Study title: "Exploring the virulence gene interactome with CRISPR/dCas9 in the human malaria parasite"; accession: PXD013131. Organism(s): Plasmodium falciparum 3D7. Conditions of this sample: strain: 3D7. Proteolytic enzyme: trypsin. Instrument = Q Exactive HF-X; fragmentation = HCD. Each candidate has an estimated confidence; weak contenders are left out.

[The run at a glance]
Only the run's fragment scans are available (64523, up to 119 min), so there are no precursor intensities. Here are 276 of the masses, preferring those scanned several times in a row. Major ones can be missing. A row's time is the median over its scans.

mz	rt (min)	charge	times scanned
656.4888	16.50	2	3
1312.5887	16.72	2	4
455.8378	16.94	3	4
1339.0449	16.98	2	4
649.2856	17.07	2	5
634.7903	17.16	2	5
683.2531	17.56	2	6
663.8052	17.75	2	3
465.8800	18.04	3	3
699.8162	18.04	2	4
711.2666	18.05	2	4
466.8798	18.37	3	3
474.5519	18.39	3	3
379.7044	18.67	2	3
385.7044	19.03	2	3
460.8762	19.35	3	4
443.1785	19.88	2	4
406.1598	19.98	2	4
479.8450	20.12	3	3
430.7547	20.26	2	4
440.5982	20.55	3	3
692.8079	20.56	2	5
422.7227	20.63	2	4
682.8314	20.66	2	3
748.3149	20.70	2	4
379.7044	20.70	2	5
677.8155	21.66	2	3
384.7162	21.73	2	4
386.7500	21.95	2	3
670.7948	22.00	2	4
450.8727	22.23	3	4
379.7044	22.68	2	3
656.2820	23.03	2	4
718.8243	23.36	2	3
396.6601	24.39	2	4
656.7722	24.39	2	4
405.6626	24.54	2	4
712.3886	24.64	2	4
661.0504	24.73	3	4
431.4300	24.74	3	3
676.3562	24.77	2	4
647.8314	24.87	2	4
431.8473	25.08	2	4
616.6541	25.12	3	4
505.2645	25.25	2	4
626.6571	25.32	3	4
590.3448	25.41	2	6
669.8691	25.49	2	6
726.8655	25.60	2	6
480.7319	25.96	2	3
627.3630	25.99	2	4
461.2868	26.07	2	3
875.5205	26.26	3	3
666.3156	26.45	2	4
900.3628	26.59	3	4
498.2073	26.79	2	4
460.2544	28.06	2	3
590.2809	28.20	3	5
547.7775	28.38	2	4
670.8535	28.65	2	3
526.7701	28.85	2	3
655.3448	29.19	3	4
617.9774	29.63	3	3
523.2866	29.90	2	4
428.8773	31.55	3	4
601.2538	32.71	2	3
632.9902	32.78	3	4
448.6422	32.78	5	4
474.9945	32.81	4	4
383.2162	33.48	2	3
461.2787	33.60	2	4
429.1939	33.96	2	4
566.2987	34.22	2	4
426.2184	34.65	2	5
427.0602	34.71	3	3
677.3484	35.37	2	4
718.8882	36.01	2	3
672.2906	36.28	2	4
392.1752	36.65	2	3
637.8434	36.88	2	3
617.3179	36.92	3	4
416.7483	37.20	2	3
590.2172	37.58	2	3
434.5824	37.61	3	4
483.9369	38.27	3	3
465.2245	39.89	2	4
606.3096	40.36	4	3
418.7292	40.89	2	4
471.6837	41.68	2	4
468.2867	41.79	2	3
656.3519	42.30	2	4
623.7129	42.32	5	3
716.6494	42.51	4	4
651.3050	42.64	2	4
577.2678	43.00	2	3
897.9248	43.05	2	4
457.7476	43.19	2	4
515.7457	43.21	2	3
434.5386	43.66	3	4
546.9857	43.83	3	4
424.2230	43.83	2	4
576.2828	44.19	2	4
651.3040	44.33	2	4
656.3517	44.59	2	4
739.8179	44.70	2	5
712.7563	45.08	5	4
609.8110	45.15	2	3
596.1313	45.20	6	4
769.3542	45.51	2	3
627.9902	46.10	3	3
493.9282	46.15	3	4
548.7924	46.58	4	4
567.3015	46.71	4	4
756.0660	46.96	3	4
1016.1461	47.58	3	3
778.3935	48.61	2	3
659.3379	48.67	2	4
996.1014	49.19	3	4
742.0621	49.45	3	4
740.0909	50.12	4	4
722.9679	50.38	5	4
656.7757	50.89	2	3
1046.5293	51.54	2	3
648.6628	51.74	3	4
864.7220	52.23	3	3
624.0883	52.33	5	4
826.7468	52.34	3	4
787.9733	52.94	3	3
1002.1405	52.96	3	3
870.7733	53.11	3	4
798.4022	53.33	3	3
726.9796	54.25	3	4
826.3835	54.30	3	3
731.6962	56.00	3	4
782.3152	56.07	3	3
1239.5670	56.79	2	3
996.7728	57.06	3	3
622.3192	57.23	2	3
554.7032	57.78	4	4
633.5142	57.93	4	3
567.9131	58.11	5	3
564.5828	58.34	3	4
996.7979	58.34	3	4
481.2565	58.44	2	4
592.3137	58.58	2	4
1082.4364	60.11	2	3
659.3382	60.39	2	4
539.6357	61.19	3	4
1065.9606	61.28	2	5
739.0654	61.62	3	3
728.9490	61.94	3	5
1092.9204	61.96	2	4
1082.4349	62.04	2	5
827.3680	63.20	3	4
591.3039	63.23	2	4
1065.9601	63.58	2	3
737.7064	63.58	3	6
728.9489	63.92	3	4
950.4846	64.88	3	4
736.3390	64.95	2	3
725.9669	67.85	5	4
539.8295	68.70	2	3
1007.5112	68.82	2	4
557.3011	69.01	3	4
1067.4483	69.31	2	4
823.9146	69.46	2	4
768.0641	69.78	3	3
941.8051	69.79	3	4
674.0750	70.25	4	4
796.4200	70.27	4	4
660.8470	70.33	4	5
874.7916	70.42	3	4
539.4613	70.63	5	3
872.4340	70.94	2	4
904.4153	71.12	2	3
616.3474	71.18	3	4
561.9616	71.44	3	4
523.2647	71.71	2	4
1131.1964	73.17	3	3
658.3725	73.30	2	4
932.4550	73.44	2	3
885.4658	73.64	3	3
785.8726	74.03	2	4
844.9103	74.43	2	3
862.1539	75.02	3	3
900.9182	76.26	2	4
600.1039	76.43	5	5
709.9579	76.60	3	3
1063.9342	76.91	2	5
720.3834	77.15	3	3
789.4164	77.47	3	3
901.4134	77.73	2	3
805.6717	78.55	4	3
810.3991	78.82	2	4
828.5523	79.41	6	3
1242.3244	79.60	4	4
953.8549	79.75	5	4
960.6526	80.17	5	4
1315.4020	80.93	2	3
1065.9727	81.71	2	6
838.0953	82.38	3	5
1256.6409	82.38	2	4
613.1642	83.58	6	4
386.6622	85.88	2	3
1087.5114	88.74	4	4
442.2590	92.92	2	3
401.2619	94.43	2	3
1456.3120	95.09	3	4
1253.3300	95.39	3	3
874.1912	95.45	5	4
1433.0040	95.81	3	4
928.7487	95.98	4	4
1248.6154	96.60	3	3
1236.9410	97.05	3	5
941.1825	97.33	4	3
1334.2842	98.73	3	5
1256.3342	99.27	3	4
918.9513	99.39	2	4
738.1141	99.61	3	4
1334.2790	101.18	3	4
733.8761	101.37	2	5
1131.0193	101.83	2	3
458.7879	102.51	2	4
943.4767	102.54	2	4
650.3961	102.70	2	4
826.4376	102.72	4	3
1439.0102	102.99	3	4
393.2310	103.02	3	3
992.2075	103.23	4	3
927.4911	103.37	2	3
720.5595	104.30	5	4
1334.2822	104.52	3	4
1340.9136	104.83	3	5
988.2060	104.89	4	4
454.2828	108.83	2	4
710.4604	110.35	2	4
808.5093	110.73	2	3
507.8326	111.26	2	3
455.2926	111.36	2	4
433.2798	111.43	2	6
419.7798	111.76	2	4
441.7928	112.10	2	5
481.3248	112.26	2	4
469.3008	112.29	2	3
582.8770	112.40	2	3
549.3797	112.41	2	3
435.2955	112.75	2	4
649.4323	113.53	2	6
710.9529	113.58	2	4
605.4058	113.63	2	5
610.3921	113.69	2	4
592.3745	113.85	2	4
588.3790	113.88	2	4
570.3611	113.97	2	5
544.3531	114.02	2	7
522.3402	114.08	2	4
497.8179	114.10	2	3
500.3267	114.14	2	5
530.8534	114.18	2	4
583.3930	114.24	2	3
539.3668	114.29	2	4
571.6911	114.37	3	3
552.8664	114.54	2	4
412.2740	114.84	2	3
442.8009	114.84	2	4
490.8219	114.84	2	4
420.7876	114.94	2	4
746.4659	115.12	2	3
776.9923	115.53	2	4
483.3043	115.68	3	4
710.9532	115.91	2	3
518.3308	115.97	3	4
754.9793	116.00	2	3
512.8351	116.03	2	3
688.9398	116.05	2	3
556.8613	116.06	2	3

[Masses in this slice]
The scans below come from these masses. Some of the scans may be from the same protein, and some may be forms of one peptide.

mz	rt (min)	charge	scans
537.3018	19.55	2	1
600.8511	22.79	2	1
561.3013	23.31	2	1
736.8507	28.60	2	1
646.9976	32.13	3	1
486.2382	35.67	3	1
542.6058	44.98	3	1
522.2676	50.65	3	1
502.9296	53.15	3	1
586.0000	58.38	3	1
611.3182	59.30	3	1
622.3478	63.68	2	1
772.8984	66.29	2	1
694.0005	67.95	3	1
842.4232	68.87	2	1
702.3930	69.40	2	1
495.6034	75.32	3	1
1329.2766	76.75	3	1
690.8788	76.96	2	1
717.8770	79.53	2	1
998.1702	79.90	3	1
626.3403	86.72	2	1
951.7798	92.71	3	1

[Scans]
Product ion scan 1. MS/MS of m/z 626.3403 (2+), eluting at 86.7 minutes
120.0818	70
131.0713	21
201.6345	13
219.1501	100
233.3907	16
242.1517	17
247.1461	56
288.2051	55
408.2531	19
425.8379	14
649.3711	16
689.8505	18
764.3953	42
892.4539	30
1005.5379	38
Identified fragments:
| m/z | ion |
|---|---|
| 288.2051 | y2 |
| 649.3711 | y5 |
| 764.3953 | y6 |
| 892.4539 | y7 |
| 1005.5379 | y8 |
| 247.1461 | b2 |
| 219.1501 | a2 |
| 242.1517 | internal-IQ |
| 120.0818 | immonium F |
Best candidate: FVIQDVFDLR
Chance of being right: 0.99

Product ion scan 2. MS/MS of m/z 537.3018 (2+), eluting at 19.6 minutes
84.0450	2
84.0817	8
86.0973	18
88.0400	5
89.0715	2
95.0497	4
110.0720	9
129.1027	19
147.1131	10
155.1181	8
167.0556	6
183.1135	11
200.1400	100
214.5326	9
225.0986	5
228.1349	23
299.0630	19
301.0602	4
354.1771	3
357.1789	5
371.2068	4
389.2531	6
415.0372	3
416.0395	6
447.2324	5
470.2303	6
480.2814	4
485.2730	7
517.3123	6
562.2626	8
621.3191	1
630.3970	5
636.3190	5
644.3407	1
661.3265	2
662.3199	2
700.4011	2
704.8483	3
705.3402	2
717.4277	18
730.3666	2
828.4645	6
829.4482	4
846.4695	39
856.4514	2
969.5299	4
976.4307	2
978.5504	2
Identified fragments:
| m/z | ion |
|---|---|
| 147.1131 | y1 |
| 389.2531 | y3 |
| 517.3123 | y4 |
| 630.3970 | y5 |
| 717.4277 | y6 |
| 846.4695 | y7 |
| 480.2814 | y8++ |
| 228.1349 | b2 |
| 357.1789 | b3 |
| 129.1027 | y1-H2O |
| 700.4011 | y6-NH3 |
| 828.4645 | y7-H2O |
| 829.4482 | y7-NH3 |
| 200.1400 | a2 |
| 371.2068 | internal-QNK |
| 84.0450 | immonium E-H2O |
| 84.0817 | immonium K-NH3 |
| 86.0973 | immonium L/I |
Best candidate: NIESIQNKK
Chance of being right: 0.99

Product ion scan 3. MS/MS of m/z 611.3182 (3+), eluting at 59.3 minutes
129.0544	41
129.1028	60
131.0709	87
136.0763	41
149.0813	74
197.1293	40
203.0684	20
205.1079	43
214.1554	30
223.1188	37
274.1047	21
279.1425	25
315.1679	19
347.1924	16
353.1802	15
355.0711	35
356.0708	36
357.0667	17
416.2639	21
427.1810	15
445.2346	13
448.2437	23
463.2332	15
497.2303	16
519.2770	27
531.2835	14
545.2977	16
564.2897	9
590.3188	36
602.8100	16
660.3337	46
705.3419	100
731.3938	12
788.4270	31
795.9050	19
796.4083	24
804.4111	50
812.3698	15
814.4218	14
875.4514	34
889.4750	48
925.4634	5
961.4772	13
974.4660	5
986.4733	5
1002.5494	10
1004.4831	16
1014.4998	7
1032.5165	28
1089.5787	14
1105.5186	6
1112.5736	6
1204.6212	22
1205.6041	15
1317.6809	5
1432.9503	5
Identified fragments:
| m/z | ion |
|---|---|
| 416.2639 | y3 |
| 531.2835 | y4 |
| 660.3337 | y5 |
| 788.4270 | y6 |
| 889.4750 | y7 |
| 445.2346 | y7++ |
| 1002.5494 | y8 |
| 1089.5787 | y9 |
| 545.2977 | y9++ |
| 1204.6212 | y10 |
| 602.8100 | y10++ |
| 1317.6809 | y11 |
| 795.9050 | y14++ |
| 427.1810 | b4-NH3 |
| 497.2303 | b5-H2O |
| 812.3698 | b8-H2O |
| 925.4634 | b9-H2O |
| 214.1554 | a2 |
| 274.1047 | internal-SDA |
| 796.4083 | y14++ 13C |
Best candidate: QLSDAIDSITKEDIQR
Chance of being right: 0.99

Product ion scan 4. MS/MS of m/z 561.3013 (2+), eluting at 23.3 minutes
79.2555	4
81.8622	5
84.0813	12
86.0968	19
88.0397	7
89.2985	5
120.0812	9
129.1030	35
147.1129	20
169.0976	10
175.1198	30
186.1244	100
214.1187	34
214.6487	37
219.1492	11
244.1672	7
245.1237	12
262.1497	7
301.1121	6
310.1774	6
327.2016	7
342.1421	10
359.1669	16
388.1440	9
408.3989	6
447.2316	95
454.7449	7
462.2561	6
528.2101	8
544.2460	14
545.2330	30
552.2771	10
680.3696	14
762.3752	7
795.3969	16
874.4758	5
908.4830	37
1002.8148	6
Identified fragments:
| m/z | ion |
|---|---|
| 147.1129 | y1 |
| 310.1774 | y2 |
| 552.2771 | y4 |
| 680.3696 | y5 |
| 795.3969 | y6 |
| 908.4830 | y7 |
| 454.7449 | y7++ |
| 214.1187 | b2 |
| 327.2016 | b3 |
| 129.1030 | y1-H2O |
| 186.1244 | a2 |
| 84.0813 | immonium K-NH3 |
| 86.0968 | immonium L/I |
| 88.0397 | immonium D |
Best candidate: NVLDKNQYK
Chance of being right: 0.99

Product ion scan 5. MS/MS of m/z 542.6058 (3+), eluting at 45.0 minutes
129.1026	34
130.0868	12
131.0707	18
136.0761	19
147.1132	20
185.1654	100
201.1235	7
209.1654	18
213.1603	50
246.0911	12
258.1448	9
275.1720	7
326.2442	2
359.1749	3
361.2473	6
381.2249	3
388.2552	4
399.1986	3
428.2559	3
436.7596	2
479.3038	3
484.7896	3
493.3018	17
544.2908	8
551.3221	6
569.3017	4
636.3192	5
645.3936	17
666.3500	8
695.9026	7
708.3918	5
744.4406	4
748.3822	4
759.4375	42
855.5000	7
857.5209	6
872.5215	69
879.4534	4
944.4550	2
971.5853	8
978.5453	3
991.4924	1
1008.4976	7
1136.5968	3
Identified fragments:
| m/z | ion |
|---|---|
| 147.1132 | y1 |
| 275.1720 | y2 |
| 388.2552 | y3 |
| 551.3221 | y4 |
| 666.3500 | y5 |
| 879.4534 | y7 |
| 1008.4976 | y8 |
| 1136.5968 | y9 |
| 246.0911 | b2 |
| 129.1026 | y1-H2O |
| 130.0868 | y1-NH3 |
| 258.1448 | y2-NH3 |
| 748.3822 | y6-NH3 |
| 359.1749 | internal-NML |
| 136.0761 | immonium Y |
Best candidate: MNMLKENVDYIQK
Chance of being right: 0.99

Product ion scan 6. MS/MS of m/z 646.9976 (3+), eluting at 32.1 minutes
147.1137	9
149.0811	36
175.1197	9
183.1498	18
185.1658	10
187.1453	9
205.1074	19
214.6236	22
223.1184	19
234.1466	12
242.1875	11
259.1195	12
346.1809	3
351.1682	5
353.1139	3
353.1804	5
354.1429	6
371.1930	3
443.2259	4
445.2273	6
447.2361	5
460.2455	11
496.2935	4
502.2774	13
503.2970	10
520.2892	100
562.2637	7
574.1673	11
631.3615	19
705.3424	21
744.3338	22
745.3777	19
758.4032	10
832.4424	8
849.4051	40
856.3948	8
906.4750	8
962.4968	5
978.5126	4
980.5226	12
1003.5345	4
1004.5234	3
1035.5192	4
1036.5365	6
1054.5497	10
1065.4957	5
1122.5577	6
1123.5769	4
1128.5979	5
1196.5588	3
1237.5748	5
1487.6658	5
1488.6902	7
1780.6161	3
Identified fragments:
| m/z | ion |
|---|---|
| 175.1197 | y1 |
| 503.2970 | y4 |
| 705.3424 | y6 |
| 353.1804 | y6++ |
| 1035.5192 | y9 |
| 1122.5577 | y10 |
| 1237.5748 | y11 |
| 1487.6658 | y13 |
| 744.3338 | y13++ |
| 849.4051 | y15++ |
| 242.1875 | b2 |
Best candidate: IKPLSYDSSDKSDQSLR
Chance of being right: 0.99

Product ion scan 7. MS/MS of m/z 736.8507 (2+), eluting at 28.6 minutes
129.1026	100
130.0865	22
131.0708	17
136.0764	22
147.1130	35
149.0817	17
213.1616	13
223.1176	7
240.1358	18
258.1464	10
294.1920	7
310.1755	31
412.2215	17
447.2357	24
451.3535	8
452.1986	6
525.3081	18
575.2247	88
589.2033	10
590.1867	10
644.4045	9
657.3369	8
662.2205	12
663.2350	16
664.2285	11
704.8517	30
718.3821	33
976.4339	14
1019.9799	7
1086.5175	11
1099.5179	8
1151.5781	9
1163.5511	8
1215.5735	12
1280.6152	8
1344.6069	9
Identified fragments:
| m/z | ion |
|---|---|
| 147.1130 | y1 |
| 310.1755 | y2 |
| 657.3369 | y5 |
| 1086.5175 | y9 |
| 1215.5735 | y10 |
| 1344.6069 | y11 |
| 258.1464 | b2 |
| 1163.5511 | b10 |
| 129.1026 | y1-H2O |
| 130.0865 | y1-NH3 |
| 1280.6152 | y11-CH4SO |
| 240.1358 | b2-H2O |
| 704.8517 | prec-CH4SO++ |
| 136.0764 | immonium Y |
Best candidate: KEENSEVM[Oxidation]SLYK
Chance of being right: 0.99

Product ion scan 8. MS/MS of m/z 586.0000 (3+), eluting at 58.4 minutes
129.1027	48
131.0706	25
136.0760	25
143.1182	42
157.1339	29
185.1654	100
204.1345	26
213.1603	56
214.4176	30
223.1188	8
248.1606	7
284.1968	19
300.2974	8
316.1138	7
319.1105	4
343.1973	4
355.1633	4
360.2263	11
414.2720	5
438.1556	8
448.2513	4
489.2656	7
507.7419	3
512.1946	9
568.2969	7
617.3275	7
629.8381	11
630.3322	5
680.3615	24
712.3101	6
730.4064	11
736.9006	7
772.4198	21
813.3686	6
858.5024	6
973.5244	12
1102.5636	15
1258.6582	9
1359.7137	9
Identified fragments:
| m/z | ion |
|---|---|
| 204.1345 | y2 |
| 360.2263 | y4 |
| 489.2656 | y5 |
| 617.3275 | y6 |
| 730.4064 | y7 |
| 858.5024 | y8 |
| 973.5244 | y9 |
| 1102.5636 | y10 |
| 1258.6582 | y12 |
| 629.8381 | y12++ |
| 1359.7137 | y13 |
| 680.3615 | y13++ |
| 736.9006 | y14++ |
| 772.4198 | y15++ |
| 213.1603 | b2 |
| 284.1968 | b3 |
| 129.1027 | y1-H2O |
| 343.1973 | y4-NH3 |
| 185.1654 | a2 |
Best candidate: VLAITGVEDKLQEGVGK
Chance of being right: 0.99

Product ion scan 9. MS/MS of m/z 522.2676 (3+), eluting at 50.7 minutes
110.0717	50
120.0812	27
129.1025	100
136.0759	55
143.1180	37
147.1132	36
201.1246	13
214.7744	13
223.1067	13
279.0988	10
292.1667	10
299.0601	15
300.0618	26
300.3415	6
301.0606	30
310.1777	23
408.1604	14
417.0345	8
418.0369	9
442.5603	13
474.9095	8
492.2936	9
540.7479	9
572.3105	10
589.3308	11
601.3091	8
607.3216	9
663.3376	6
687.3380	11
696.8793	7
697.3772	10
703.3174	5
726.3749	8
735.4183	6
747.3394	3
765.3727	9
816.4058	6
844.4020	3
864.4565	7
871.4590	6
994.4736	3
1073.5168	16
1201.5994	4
Identified fragments:
| m/z | ion |
|---|---|
| 147.1132 | y1 |
| 310.1777 | y2 |
| 572.3105 | y4 |
| 687.3380 | y5 |
| 871.4590 | y7 |
| 1073.5168 | y9 |
| 601.3091 | y10++ |
| 201.1246 | b2 |
| 765.3727 | b7 |
| 129.1025 | y1-H2O |
| 292.1667 | y2-H2O |
| 136.0759 | immonium Y |
Best candidate: ISYKSDALDYVYK
Chance of being right: 0.99

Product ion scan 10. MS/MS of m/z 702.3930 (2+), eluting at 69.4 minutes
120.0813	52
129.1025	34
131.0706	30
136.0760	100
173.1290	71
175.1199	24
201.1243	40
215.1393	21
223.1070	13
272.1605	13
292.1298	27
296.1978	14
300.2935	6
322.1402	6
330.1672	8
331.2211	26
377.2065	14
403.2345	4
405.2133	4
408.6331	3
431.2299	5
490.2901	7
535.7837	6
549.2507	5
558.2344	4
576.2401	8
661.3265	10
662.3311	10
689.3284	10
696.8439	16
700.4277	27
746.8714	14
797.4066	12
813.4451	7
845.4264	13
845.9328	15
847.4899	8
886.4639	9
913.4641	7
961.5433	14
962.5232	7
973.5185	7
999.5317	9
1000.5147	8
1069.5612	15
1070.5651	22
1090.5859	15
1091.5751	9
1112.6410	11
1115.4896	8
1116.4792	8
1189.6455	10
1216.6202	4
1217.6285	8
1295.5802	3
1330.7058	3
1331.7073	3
Identified fragments:
| m/z | ion |
|---|---|
| 377.2065 | y3 |
| 490.2901 | y4 |
| 700.4277 | y6 |
| 847.4899 | y7 |
| 961.5433 | y8 |
| 1090.5859 | y9 |
| 1189.6455 | y10 |
| 215.1393 | b2 |
| 129.1025 | y1-H2O |
| 296.1978 | b3-H2O |
| 330.1672 | internal-TVE |
| 120.0813 | immonium F |
Best candidate: LTVENFPIITEK
Chance of being right: 0.99
Probably co-isolated: YQIIDTPGLLDR (2+), giving y1 175.1199, b2 292.1298, y3 403.2345, b3 405.2133, y8 886.4639, y10 1112.6410

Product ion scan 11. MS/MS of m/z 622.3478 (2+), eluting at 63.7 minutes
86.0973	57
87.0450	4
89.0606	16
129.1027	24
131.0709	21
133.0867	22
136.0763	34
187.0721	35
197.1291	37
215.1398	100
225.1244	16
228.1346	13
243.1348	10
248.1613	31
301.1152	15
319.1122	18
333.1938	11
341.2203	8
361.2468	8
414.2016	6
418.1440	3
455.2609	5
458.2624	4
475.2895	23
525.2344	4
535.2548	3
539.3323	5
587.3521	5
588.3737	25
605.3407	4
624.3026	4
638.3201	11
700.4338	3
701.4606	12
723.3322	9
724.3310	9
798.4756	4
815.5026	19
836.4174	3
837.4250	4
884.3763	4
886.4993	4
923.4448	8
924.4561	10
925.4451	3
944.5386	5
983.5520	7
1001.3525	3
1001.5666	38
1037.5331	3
Identified fragments:
| m/z | ion |
|---|---|
| 248.1613 | y2 |
| 361.2468 | y3 |
| 475.2895 | y4 |
| 588.3737 | y5 |
| 701.4606 | y6 |
| 815.5026 | y7 |
| 944.5386 | y8 |
| 1001.5666 | y9 |
| 243.1348 | b2 |
| 129.1027 | y1-H2O |
| 458.2624 | y4-NH3 |
| 798.4756 | y7-NH3 |
| 983.5520 | y9-H2O |
| 225.1244 | b2-H2O |
| 525.2344 | b5-H2O |
| 638.3201 | b6-H2O |
| 215.1398 | a2 |
| 187.0721 | internal-GE |
| 228.1346 | internal-NL |
| 301.1152 | internal-GEN |
| 341.2203 | internal-NLL |
| 414.2016 | internal-IGEN |
| 455.2609 | internal-NLLN |
| 86.0973 | immonium L/I |
Best candidate: EIGENLLNITK
Chance of being right: 0.99

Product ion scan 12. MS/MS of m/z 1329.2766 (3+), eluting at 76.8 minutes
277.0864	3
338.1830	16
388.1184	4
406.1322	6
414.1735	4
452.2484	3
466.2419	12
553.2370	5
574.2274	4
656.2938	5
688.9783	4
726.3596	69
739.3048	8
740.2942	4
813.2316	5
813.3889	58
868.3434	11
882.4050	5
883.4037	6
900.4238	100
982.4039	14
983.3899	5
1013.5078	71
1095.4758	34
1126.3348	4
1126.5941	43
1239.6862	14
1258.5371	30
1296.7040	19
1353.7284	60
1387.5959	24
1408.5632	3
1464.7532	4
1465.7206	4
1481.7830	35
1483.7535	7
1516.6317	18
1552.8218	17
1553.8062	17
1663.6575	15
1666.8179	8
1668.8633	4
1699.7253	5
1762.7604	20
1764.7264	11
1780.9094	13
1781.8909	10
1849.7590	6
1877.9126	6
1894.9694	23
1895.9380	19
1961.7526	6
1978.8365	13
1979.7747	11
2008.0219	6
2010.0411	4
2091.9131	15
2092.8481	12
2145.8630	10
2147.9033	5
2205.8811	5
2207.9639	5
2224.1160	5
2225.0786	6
Identified fragments:
| m/z | ion |
|---|---|
| 338.1830 | y2 |
| 466.2419 | y3 |
| 726.3596 | y5 |
| 813.3889 | y6 |
| 900.4238 | y7 |
| 1013.5078 | y8 |
| 1126.5941 | y9 |
| 1239.6862 | y10 |
| 1296.7040 | y11 |
| 1353.7284 | y12 |
| 1481.7830 | y13 |
| 1552.8218 | y14 |
| 1780.9094 | y16 |
| 1894.9694 | y17 |
| 2008.0219 | y18 |
| 2224.1160 | y20 |
| 553.2370 | b5 |
| 739.3048 | b7 |
| 868.3434 | b8 |
| 982.4039 | b9 |
| 1095.4758 | b10 |
| 1258.5371 | b11 |
| 1387.5959 | b12 |
| 1516.6317 | b13 |
| 1663.6575 | b14 |
| 1762.7604 | b15 |
| 1849.7590 | b16 |
| 1978.8365 | b17 |
| 2091.9131 | b18 |
| 882.4050 | y7-H2O |
| 883.4037 | y7-NH3 |
| 1464.7532 | y13-NH3 |
| 1877.9126 | y17-NH3 |
| 1961.7526 | b17-NH3 |
| 277.0864 | internal-EM[Oxidation] |
| 388.1184 | internal-EEM[Oxidation]-H2O |
| 406.1322 | internal-EEM[Oxidation] |
| 414.1735 | internal-NNNA |
Best candidate: NATEHGEENLYEEM[Oxidation]VSEINNNAQGGLLLSSPYQYR
Chance of being right: 0.99

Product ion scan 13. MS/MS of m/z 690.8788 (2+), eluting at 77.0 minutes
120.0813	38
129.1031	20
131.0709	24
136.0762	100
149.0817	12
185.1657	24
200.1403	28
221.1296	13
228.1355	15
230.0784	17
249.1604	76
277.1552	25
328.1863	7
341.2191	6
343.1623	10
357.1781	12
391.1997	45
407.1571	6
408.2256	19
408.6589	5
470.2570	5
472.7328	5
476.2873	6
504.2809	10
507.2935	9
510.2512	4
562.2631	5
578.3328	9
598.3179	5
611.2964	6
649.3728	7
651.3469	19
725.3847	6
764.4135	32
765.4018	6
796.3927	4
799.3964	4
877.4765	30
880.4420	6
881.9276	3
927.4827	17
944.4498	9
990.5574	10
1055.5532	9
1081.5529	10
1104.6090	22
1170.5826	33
Identified fragments:
| m/z | ion |
|---|---|
| 408.2256 | y3 |
| 507.2935 | y4 |
| 578.3328 | y5 |
| 649.3728 | y6 |
| 877.4765 | y8 |
| 990.5574 | y9 |
| 1104.6090 | y10 |
| 277.1552 | b2 |
| 391.1997 | b3 |
| 504.2809 | b4 |
| 129.1031 | y1-H2O |
| 249.1604 | a2 |
| 476.2873 | a4 |
| 200.1403 | internal-IN-CO |
| 228.1355 | internal-IN |
| 341.2191 | internal-INI |
| 357.1781 | internal-DAAV |
| 120.0813 | immonium F |
| 136.0762 | immonium Y |
Best candidate: YINIIDAAVFNK
Chance of being right: 0.99

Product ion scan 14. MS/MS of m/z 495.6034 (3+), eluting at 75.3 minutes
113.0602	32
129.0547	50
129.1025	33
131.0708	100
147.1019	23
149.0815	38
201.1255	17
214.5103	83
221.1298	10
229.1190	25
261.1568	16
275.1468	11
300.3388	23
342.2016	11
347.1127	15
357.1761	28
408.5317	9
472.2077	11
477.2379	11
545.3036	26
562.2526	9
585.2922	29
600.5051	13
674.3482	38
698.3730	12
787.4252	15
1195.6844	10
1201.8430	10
Identified fragments:
| m/z | ion |
|---|---|
| 261.1568 | y2 |
| 545.3036 | y5 |
| 674.3482 | y6 |
| 787.4252 | y7 |
| 229.1190 | b2 |
| 342.2016 | b3 |
| 585.2922 | b6 |
| 698.3730 | b7 |
| 129.1025 | y1-H2O |
| 201.1255 | a2 |
| 357.1761 | internal-IEN |
Best candidate: IDLGADIIENGLNK
Chance of being right: 0.99

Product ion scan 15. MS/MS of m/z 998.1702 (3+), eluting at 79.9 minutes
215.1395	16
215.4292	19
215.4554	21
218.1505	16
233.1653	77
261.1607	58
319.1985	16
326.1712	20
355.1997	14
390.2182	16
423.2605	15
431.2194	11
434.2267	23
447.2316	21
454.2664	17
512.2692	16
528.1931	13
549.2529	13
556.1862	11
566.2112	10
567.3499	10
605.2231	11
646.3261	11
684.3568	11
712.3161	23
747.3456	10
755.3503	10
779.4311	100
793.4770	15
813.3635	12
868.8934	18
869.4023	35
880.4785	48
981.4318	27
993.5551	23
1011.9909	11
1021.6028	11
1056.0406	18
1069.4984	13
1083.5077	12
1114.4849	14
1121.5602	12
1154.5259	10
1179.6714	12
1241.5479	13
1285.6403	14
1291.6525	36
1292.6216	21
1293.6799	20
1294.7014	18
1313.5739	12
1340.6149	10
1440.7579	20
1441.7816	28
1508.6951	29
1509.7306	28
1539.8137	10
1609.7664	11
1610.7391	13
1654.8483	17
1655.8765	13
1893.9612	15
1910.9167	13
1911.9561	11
Identified fragments:
| m/z | ion |
|---|---|
| 423.2605 | y3 |
| 793.4770 | y6 |
| 1021.6028 | y8 |
| 1179.6714 | y10 |
| 1293.6799 | y11 |
| 1440.7579 | y12 |
| 1539.8137 | y13 |
| 1654.8483 | y14 |
| 1056.0406 | y18++ |
| 261.1607 | b2 |
| 1285.6403 | b22++ |
| 1893.9612 | y16-NH3 |
| 233.1653 | a2 |
Best candidate: FIYTNNETVQQDVFNSADIKELYLK
Chance of being right: 0.90

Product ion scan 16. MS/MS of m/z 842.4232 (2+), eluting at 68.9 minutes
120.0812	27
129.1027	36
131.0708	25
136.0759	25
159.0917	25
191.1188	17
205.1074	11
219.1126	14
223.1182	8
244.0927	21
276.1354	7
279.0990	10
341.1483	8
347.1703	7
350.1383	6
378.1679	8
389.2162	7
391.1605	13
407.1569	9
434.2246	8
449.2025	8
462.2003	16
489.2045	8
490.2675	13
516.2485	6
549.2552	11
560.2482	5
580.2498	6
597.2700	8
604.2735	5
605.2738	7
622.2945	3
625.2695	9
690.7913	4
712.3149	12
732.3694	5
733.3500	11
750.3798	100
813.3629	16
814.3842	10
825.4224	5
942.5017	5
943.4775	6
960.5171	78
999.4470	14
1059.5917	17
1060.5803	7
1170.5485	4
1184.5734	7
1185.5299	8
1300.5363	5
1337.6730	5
Identified fragments:
| m/z | ion |
|---|---|
| 389.2162 | y3 |
| 490.2675 | y4 |
| 750.3798 | y6 |
| 960.5171 | y8 |
| 1059.5917 | y9 |
| 1337.6730 | y11 |
| 219.1126 | b2 |
| 347.1703 | b3 |
| 462.2003 | b4 |
| 625.2695 | b5 |
| 129.1027 | y1-H2O |
| 732.3694 | y6-H2O |
| 733.3500 | y6-NH3 |
| 942.5017 | y8-H2O |
| 943.4775 | y8-NH3 |
| 191.1188 | a2 |
| 597.2700 | a5 |
| 244.0927 | internal-QD |
| 276.1354 | internal-FQ |
| 279.0990 | internal-DY |
| 378.1679 | internal-DYV |
| 391.1605 | internal-FQD |
| 407.1569 | internal-QDY |
| 604.2735 | internal-PYTNQ |
| 120.0812 | immonium F |
| 136.0759 | immonium Y |
Best candidate: AFQDYVPIPYTNQK
Chance of being right: 0.99

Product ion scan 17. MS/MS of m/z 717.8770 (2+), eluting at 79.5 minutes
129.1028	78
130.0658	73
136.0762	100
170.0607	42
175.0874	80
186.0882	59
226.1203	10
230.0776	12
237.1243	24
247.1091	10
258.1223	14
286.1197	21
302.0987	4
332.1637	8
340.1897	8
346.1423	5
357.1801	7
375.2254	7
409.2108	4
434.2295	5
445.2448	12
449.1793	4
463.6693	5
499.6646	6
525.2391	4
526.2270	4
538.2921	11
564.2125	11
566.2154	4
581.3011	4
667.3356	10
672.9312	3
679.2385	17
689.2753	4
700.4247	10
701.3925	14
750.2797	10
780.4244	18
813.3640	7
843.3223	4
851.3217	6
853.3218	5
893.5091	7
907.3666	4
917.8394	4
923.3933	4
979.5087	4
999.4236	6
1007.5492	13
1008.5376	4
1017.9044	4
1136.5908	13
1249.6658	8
Identified fragments:
| m/z | ion |
|---|---|
| 375.2254 | y3 |
| 538.2921 | y4 |
| 667.3356 | y5 |
| 780.4244 | y6 |
| 893.5091 | y7 |
| 1007.5492 | y8 |
| 1136.5908 | y9 |
| 1249.6658 | y10 |
| 186.0882 | b2 |
| 129.1028 | y1-H2O |
| 525.2391 | b5-NH3 |
| 357.1801 | internal-LEN |
| 136.0762 | immonium Y |
Best candidate: GQLENILEYVEK
Chance of being right: 0.99

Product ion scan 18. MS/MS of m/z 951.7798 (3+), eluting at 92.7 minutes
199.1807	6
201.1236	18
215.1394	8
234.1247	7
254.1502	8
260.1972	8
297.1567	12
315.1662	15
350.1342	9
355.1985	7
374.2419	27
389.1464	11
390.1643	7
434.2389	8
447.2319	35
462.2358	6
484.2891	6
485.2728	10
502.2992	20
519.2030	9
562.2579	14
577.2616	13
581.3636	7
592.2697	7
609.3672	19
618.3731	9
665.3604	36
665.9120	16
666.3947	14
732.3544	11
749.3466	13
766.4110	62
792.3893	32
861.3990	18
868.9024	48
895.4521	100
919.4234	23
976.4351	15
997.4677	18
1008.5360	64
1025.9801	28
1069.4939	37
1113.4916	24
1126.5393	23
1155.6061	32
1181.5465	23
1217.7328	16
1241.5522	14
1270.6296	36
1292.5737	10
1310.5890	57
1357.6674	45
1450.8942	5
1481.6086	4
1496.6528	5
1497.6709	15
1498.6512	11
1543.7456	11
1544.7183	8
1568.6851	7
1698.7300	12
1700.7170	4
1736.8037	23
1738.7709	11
Identified fragments:
| m/z | ion |
|---|---|
| 260.1972 | y2 |
| 374.2419 | y3 |
| 502.2992 | y4 |
| 665.3604 | y5 |
| 766.4110 | y6 |
| 895.4521 | y7 |
| 1008.5360 | y8 |
| 1155.6061 | y9 |
| 1270.6296 | y10 |
| 1357.6674 | y11 |
| 1543.7456 | y12 |
| 201.1236 | b2 |
| 315.1662 | b3 |
| 462.2358 | b4 |
| 577.2616 | b5 |
| 792.3893 | b7 |
| 1181.5465 | b10 |
| 1310.5890 | b11 |
| 1698.7300 | b14 |
| 484.2891 | y4-H2O |
| 485.2728 | y4-NH3 |
| 297.1567 | b3-H2O |
| 1292.5737 | b11-H2O |
| 434.2389 | a4 |
| 350.1342 | internal-SDF |
| 389.1464 | internal-WSD |
| 390.1643 | internal-PYE |
Best candidate: VTNFDKSPYEEWSDFLETYQNLK
Chance of being right: 0.99

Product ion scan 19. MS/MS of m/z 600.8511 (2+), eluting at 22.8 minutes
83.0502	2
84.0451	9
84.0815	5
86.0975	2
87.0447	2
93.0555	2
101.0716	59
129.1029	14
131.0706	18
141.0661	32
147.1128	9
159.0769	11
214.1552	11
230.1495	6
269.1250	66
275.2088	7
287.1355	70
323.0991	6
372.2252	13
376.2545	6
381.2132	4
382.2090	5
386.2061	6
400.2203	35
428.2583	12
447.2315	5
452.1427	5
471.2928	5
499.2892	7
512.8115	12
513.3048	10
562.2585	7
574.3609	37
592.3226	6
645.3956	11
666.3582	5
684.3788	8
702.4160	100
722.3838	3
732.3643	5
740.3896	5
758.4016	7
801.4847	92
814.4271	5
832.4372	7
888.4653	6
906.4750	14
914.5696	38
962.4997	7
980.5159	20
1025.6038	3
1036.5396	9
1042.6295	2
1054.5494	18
Identified fragments:
| m/z | ion |
|---|---|
| 147.1128 | y1 |
| 275.2088 | y2 |
| 376.2545 | y3 |
| 574.3609 | y5 |
| 645.3956 | y6 |
| 702.4160 | y7 |
| 801.4847 | y8 |
| 914.5696 | y9 |
| 1042.6295 | y10 |
| 159.0769 | b2 |
| 287.1355 | b3 |
| 400.2203 | b4 |
| 499.2892 | b5 |
| 129.1029 | y1-H2O |
| 1025.6038 | y10-NH3 |
| 512.8115 | y10-H2O++ |
| 513.3048 | y10-NH3++ |
| 141.0661 | b2-H2O |
| 269.1250 | b3-H2O |
| 382.2090 | b4-H2O |
| 372.2252 | a4 |
| 471.2928 | a5 |
| 230.1495 | internal-TK |
| 84.0451 | immonium Q-NH3 |
| 84.0815 | immonium K-NH3 |
| 86.0975 | immonium L/I |
| 101.0716 | immonium Q |
Best candidate: GTQIVGAPTTKK
Chance of being right: 0.99

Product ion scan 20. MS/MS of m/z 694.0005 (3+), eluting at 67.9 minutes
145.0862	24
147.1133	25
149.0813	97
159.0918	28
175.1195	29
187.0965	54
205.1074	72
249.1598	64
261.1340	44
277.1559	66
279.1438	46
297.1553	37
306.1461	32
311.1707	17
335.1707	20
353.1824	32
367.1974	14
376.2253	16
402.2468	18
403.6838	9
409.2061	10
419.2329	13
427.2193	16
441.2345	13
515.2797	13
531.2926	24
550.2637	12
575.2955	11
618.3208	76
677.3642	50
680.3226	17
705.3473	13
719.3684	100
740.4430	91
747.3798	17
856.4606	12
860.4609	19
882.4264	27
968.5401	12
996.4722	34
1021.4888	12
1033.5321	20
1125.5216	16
Identified fragments:
| m/z | ion |
|---|---|
| 175.1195 | y1 |
| 402.2468 | y3 |
| 531.2926 | y4 |
| 618.3208 | y5 |
| 719.3684 | y6 |
| 882.4264 | y7 |
| 996.4722 | y8 |
| 1125.5216 | y9 |
| 277.1559 | b2 |
| 376.2253 | b3 |
| 249.1598 | a2 |
Best candidate: LYVYESSIENYTSENLR
Chance of being right: 0.99

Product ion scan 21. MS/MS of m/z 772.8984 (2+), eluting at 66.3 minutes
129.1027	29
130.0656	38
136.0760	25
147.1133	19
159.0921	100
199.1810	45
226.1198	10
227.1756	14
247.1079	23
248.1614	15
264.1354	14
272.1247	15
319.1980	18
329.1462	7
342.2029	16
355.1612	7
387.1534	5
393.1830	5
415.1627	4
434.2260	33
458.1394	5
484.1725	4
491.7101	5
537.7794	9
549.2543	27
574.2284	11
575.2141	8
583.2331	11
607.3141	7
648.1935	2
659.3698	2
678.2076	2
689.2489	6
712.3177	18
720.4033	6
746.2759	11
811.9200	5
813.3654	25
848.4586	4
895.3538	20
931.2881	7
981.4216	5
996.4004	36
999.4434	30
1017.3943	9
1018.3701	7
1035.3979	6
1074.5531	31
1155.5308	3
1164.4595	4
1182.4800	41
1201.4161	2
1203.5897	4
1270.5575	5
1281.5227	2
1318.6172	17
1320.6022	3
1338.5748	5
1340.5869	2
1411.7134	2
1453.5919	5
Identified fragments:
| m/z | ion |
|---|---|
| 147.1133 | y1 |
| 393.1830 | y3 |
| 607.3141 | y5 |
| 720.4033 | y6 |
| 848.4586 | y7 |
| 1074.5531 | y9 |
| 537.7794 | y9++ |
| 1203.5897 | y10 |
| 1318.6172 | y11 |
| 227.1756 | b2 |
| 342.2029 | b3 |
| 129.1027 | y1-H2O |
| 199.1810 | a2 |
| 355.1612 | internal-PEQ |
Best candidate: LIDEPEQLTLMDK
Chance of being right: 0.99

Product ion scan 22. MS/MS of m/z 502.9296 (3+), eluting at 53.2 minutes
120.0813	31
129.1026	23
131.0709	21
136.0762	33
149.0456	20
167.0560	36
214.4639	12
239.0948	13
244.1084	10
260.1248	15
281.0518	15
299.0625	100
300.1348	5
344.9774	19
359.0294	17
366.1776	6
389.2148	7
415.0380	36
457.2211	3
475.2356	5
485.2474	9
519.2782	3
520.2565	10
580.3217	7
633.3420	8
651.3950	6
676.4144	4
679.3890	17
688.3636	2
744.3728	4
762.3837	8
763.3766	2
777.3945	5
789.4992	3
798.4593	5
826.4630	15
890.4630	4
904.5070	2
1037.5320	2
Identified fragments:
| m/z | ion |
|---|---|
| 389.2148 | y3 |
| 520.2565 | y4 |
| 633.3420 | y5 |
| 762.3837 | y6 |
| 519.2782 | y8++ |
| 129.1026 | y1-H2O |
| 744.3728 | y6-H2O |
| 688.3636 | y11-NH3++ |
| 120.0813 | immonium F |
Best candidate: NQNLFKELMNQK
Chance of being right: 0.90

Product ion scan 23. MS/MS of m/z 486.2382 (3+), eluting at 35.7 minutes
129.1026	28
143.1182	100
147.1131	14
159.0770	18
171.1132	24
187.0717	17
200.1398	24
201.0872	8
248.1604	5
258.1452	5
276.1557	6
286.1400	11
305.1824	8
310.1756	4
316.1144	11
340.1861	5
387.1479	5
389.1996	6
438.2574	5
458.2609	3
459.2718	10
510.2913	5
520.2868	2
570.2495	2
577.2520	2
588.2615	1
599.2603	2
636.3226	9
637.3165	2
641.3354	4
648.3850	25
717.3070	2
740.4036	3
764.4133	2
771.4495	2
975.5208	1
Compared with scan 7, this peptide measures about 15.99 Da lighter. Recurring here: that scan's b2, y1 and y2. Moved by the same mass: that scan's y5 to 641.3354.
Identified fragments:
| m/z | ion |
|---|---|
| 147.1131 | y1 |
| 310.1756 | y2 |
| 510.2913 | y4 |
| 641.3354 | y5 |
| 740.4036 | y6 |
| 258.1452 | b2 |
| 588.2615 | b5 |
| 717.3070 | b6 |
| 129.1026 | y1-H2O |
| 570.2495 | b5-H2O |
Best candidate: KEENSEVMSLYK
Chance of being right: 0.90

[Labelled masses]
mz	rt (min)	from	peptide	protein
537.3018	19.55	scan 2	NIESIQNKK	MSP9
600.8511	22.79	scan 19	GTQIVGAPTTKK	Small ribosomal subunit protein uS5 (Q8IL02)
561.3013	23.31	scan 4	NVLDKNQYK	Lysine-rich membrane-associated PHISTb protein (Q8I3F0)
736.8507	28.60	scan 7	KEENSEVM[Oxidation]SLYK	Glutamic acid-rich protein GARP (Q9U0N1)
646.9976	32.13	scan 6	IKPLSYDSSDKSDQSLR	Uncharacterized protein (Q8IK07)
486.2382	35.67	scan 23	KEENSEVMSLYK	Glutamic acid-rich protein GARP (Q9U0N1)
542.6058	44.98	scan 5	MNMLKENVDYIQK	MSP9
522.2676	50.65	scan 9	ISYKSDALDYVYK	ALBA2
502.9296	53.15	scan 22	NQNLFKELMNQK	MSP9
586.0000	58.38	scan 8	VLAITGVEDKLQEGVGK	Phospholipid-transporting ATPase, putative (Q8I5I3)
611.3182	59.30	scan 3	QLSDAIDSITKEDIQR	Mitochondrial-processing peptidase subunit alpha, putative (Q8I3N3)
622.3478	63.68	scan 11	EIGENLLNITK	MSP9
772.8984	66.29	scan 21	LIDEPEQLTLMDK	Glutamic acid-rich protein GARP (Q9U0N1)
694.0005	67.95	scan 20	LYVYESSIENYTSENLR	Mitochondrial-processing peptidase subunit alpha, putative (Q8I3N3)
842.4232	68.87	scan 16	AFQDYVPIPYTNQK	Mitochondrial-processing peptidase subunit alpha, putative (Q8I3N3)
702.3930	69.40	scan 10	LTVENFPIITEK	Eukaryotic translation initation factor 4 gamma (C0H5B1)
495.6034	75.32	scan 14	IDLGADIIENGLNK	Lysine-rich membrane-associated PHISTb protein (Q8I3F0)
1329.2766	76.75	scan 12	NATEHGEENLYEEM[Oxidation]VSEINNNAQGGLLLSSPYQYR	Glutamic acid-rich protein GARP (Q9U0N1)
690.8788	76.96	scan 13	YINIIDAAVFNK	Uncharacterized protein (Q8IL82)
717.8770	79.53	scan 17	GQLENILEYVEK	Phospholipid-transporting ATPase, putative (Q8I5I3)
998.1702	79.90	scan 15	FIYTNNETVQQDVFNSADIKELYLK	Uncharacterized protein (A0A143ZYW1)
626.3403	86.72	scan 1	FVIQDVFDLR	Eukaryotic translation initation factor 4 gamma (C0H5B1)
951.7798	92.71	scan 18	VTNFDKSPYEEWSDFLETYQNLK	Small ribosomal subunit protein uS5 (Q8IL02)

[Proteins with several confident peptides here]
- Scans 1 and 10: 2 peptides of Eukaryotic translation initation factor 4 gamma (PF3D7_1312900, C0H5B1). These scans cover residues 972-983 and 1173-1182 of its 1255 residues.
- Scans 2, 5, 11 and 22: 4 peptides of Merozoite surface protein 9 (MSP9, Q8I5D2). These scans cover residues 134-142, 162-186 and 334-344 of its 743 residues.
- Scans 3, 16 and 20: 3 peptides of Mitochondrial-processing peptidase subunit alpha, putative (PF3D7_0523100, Q8I3N3). These scans cover residues 258-274, 305-318 and 485-500 of its 534 residues.
- Scans 4 and 14: 2 peptides of Lysine-rich membrane-associated PHISTb protein (PF3D7_0532400, Q8I3F0). These scans cover residues 234-247 and 256-264 of its 528 residues.
- Scans 7, 12, 21 and 23: 3 peptides of Glutamic acid-rich protein GARP (PF3D7_0113000, Q9U0N1). These scans cover residues 164-175, 183-217 and 485-497 of its 673 residues.
- Scans 8 and 17: 2 peptides of Phospholipid-transporting ATPase, putative (PF3D7_1223400, Q8I5I3). These scans cover residues 1199-1210 and 1214-1230 of its 1618 residues.
- Scans 18 and 19: 2 peptides of Small ribosomal subunit protein uS5 (PF3D7_1447000, Q8IL02). These scans cover residues 187-198 and 244-266 of its 272 residues.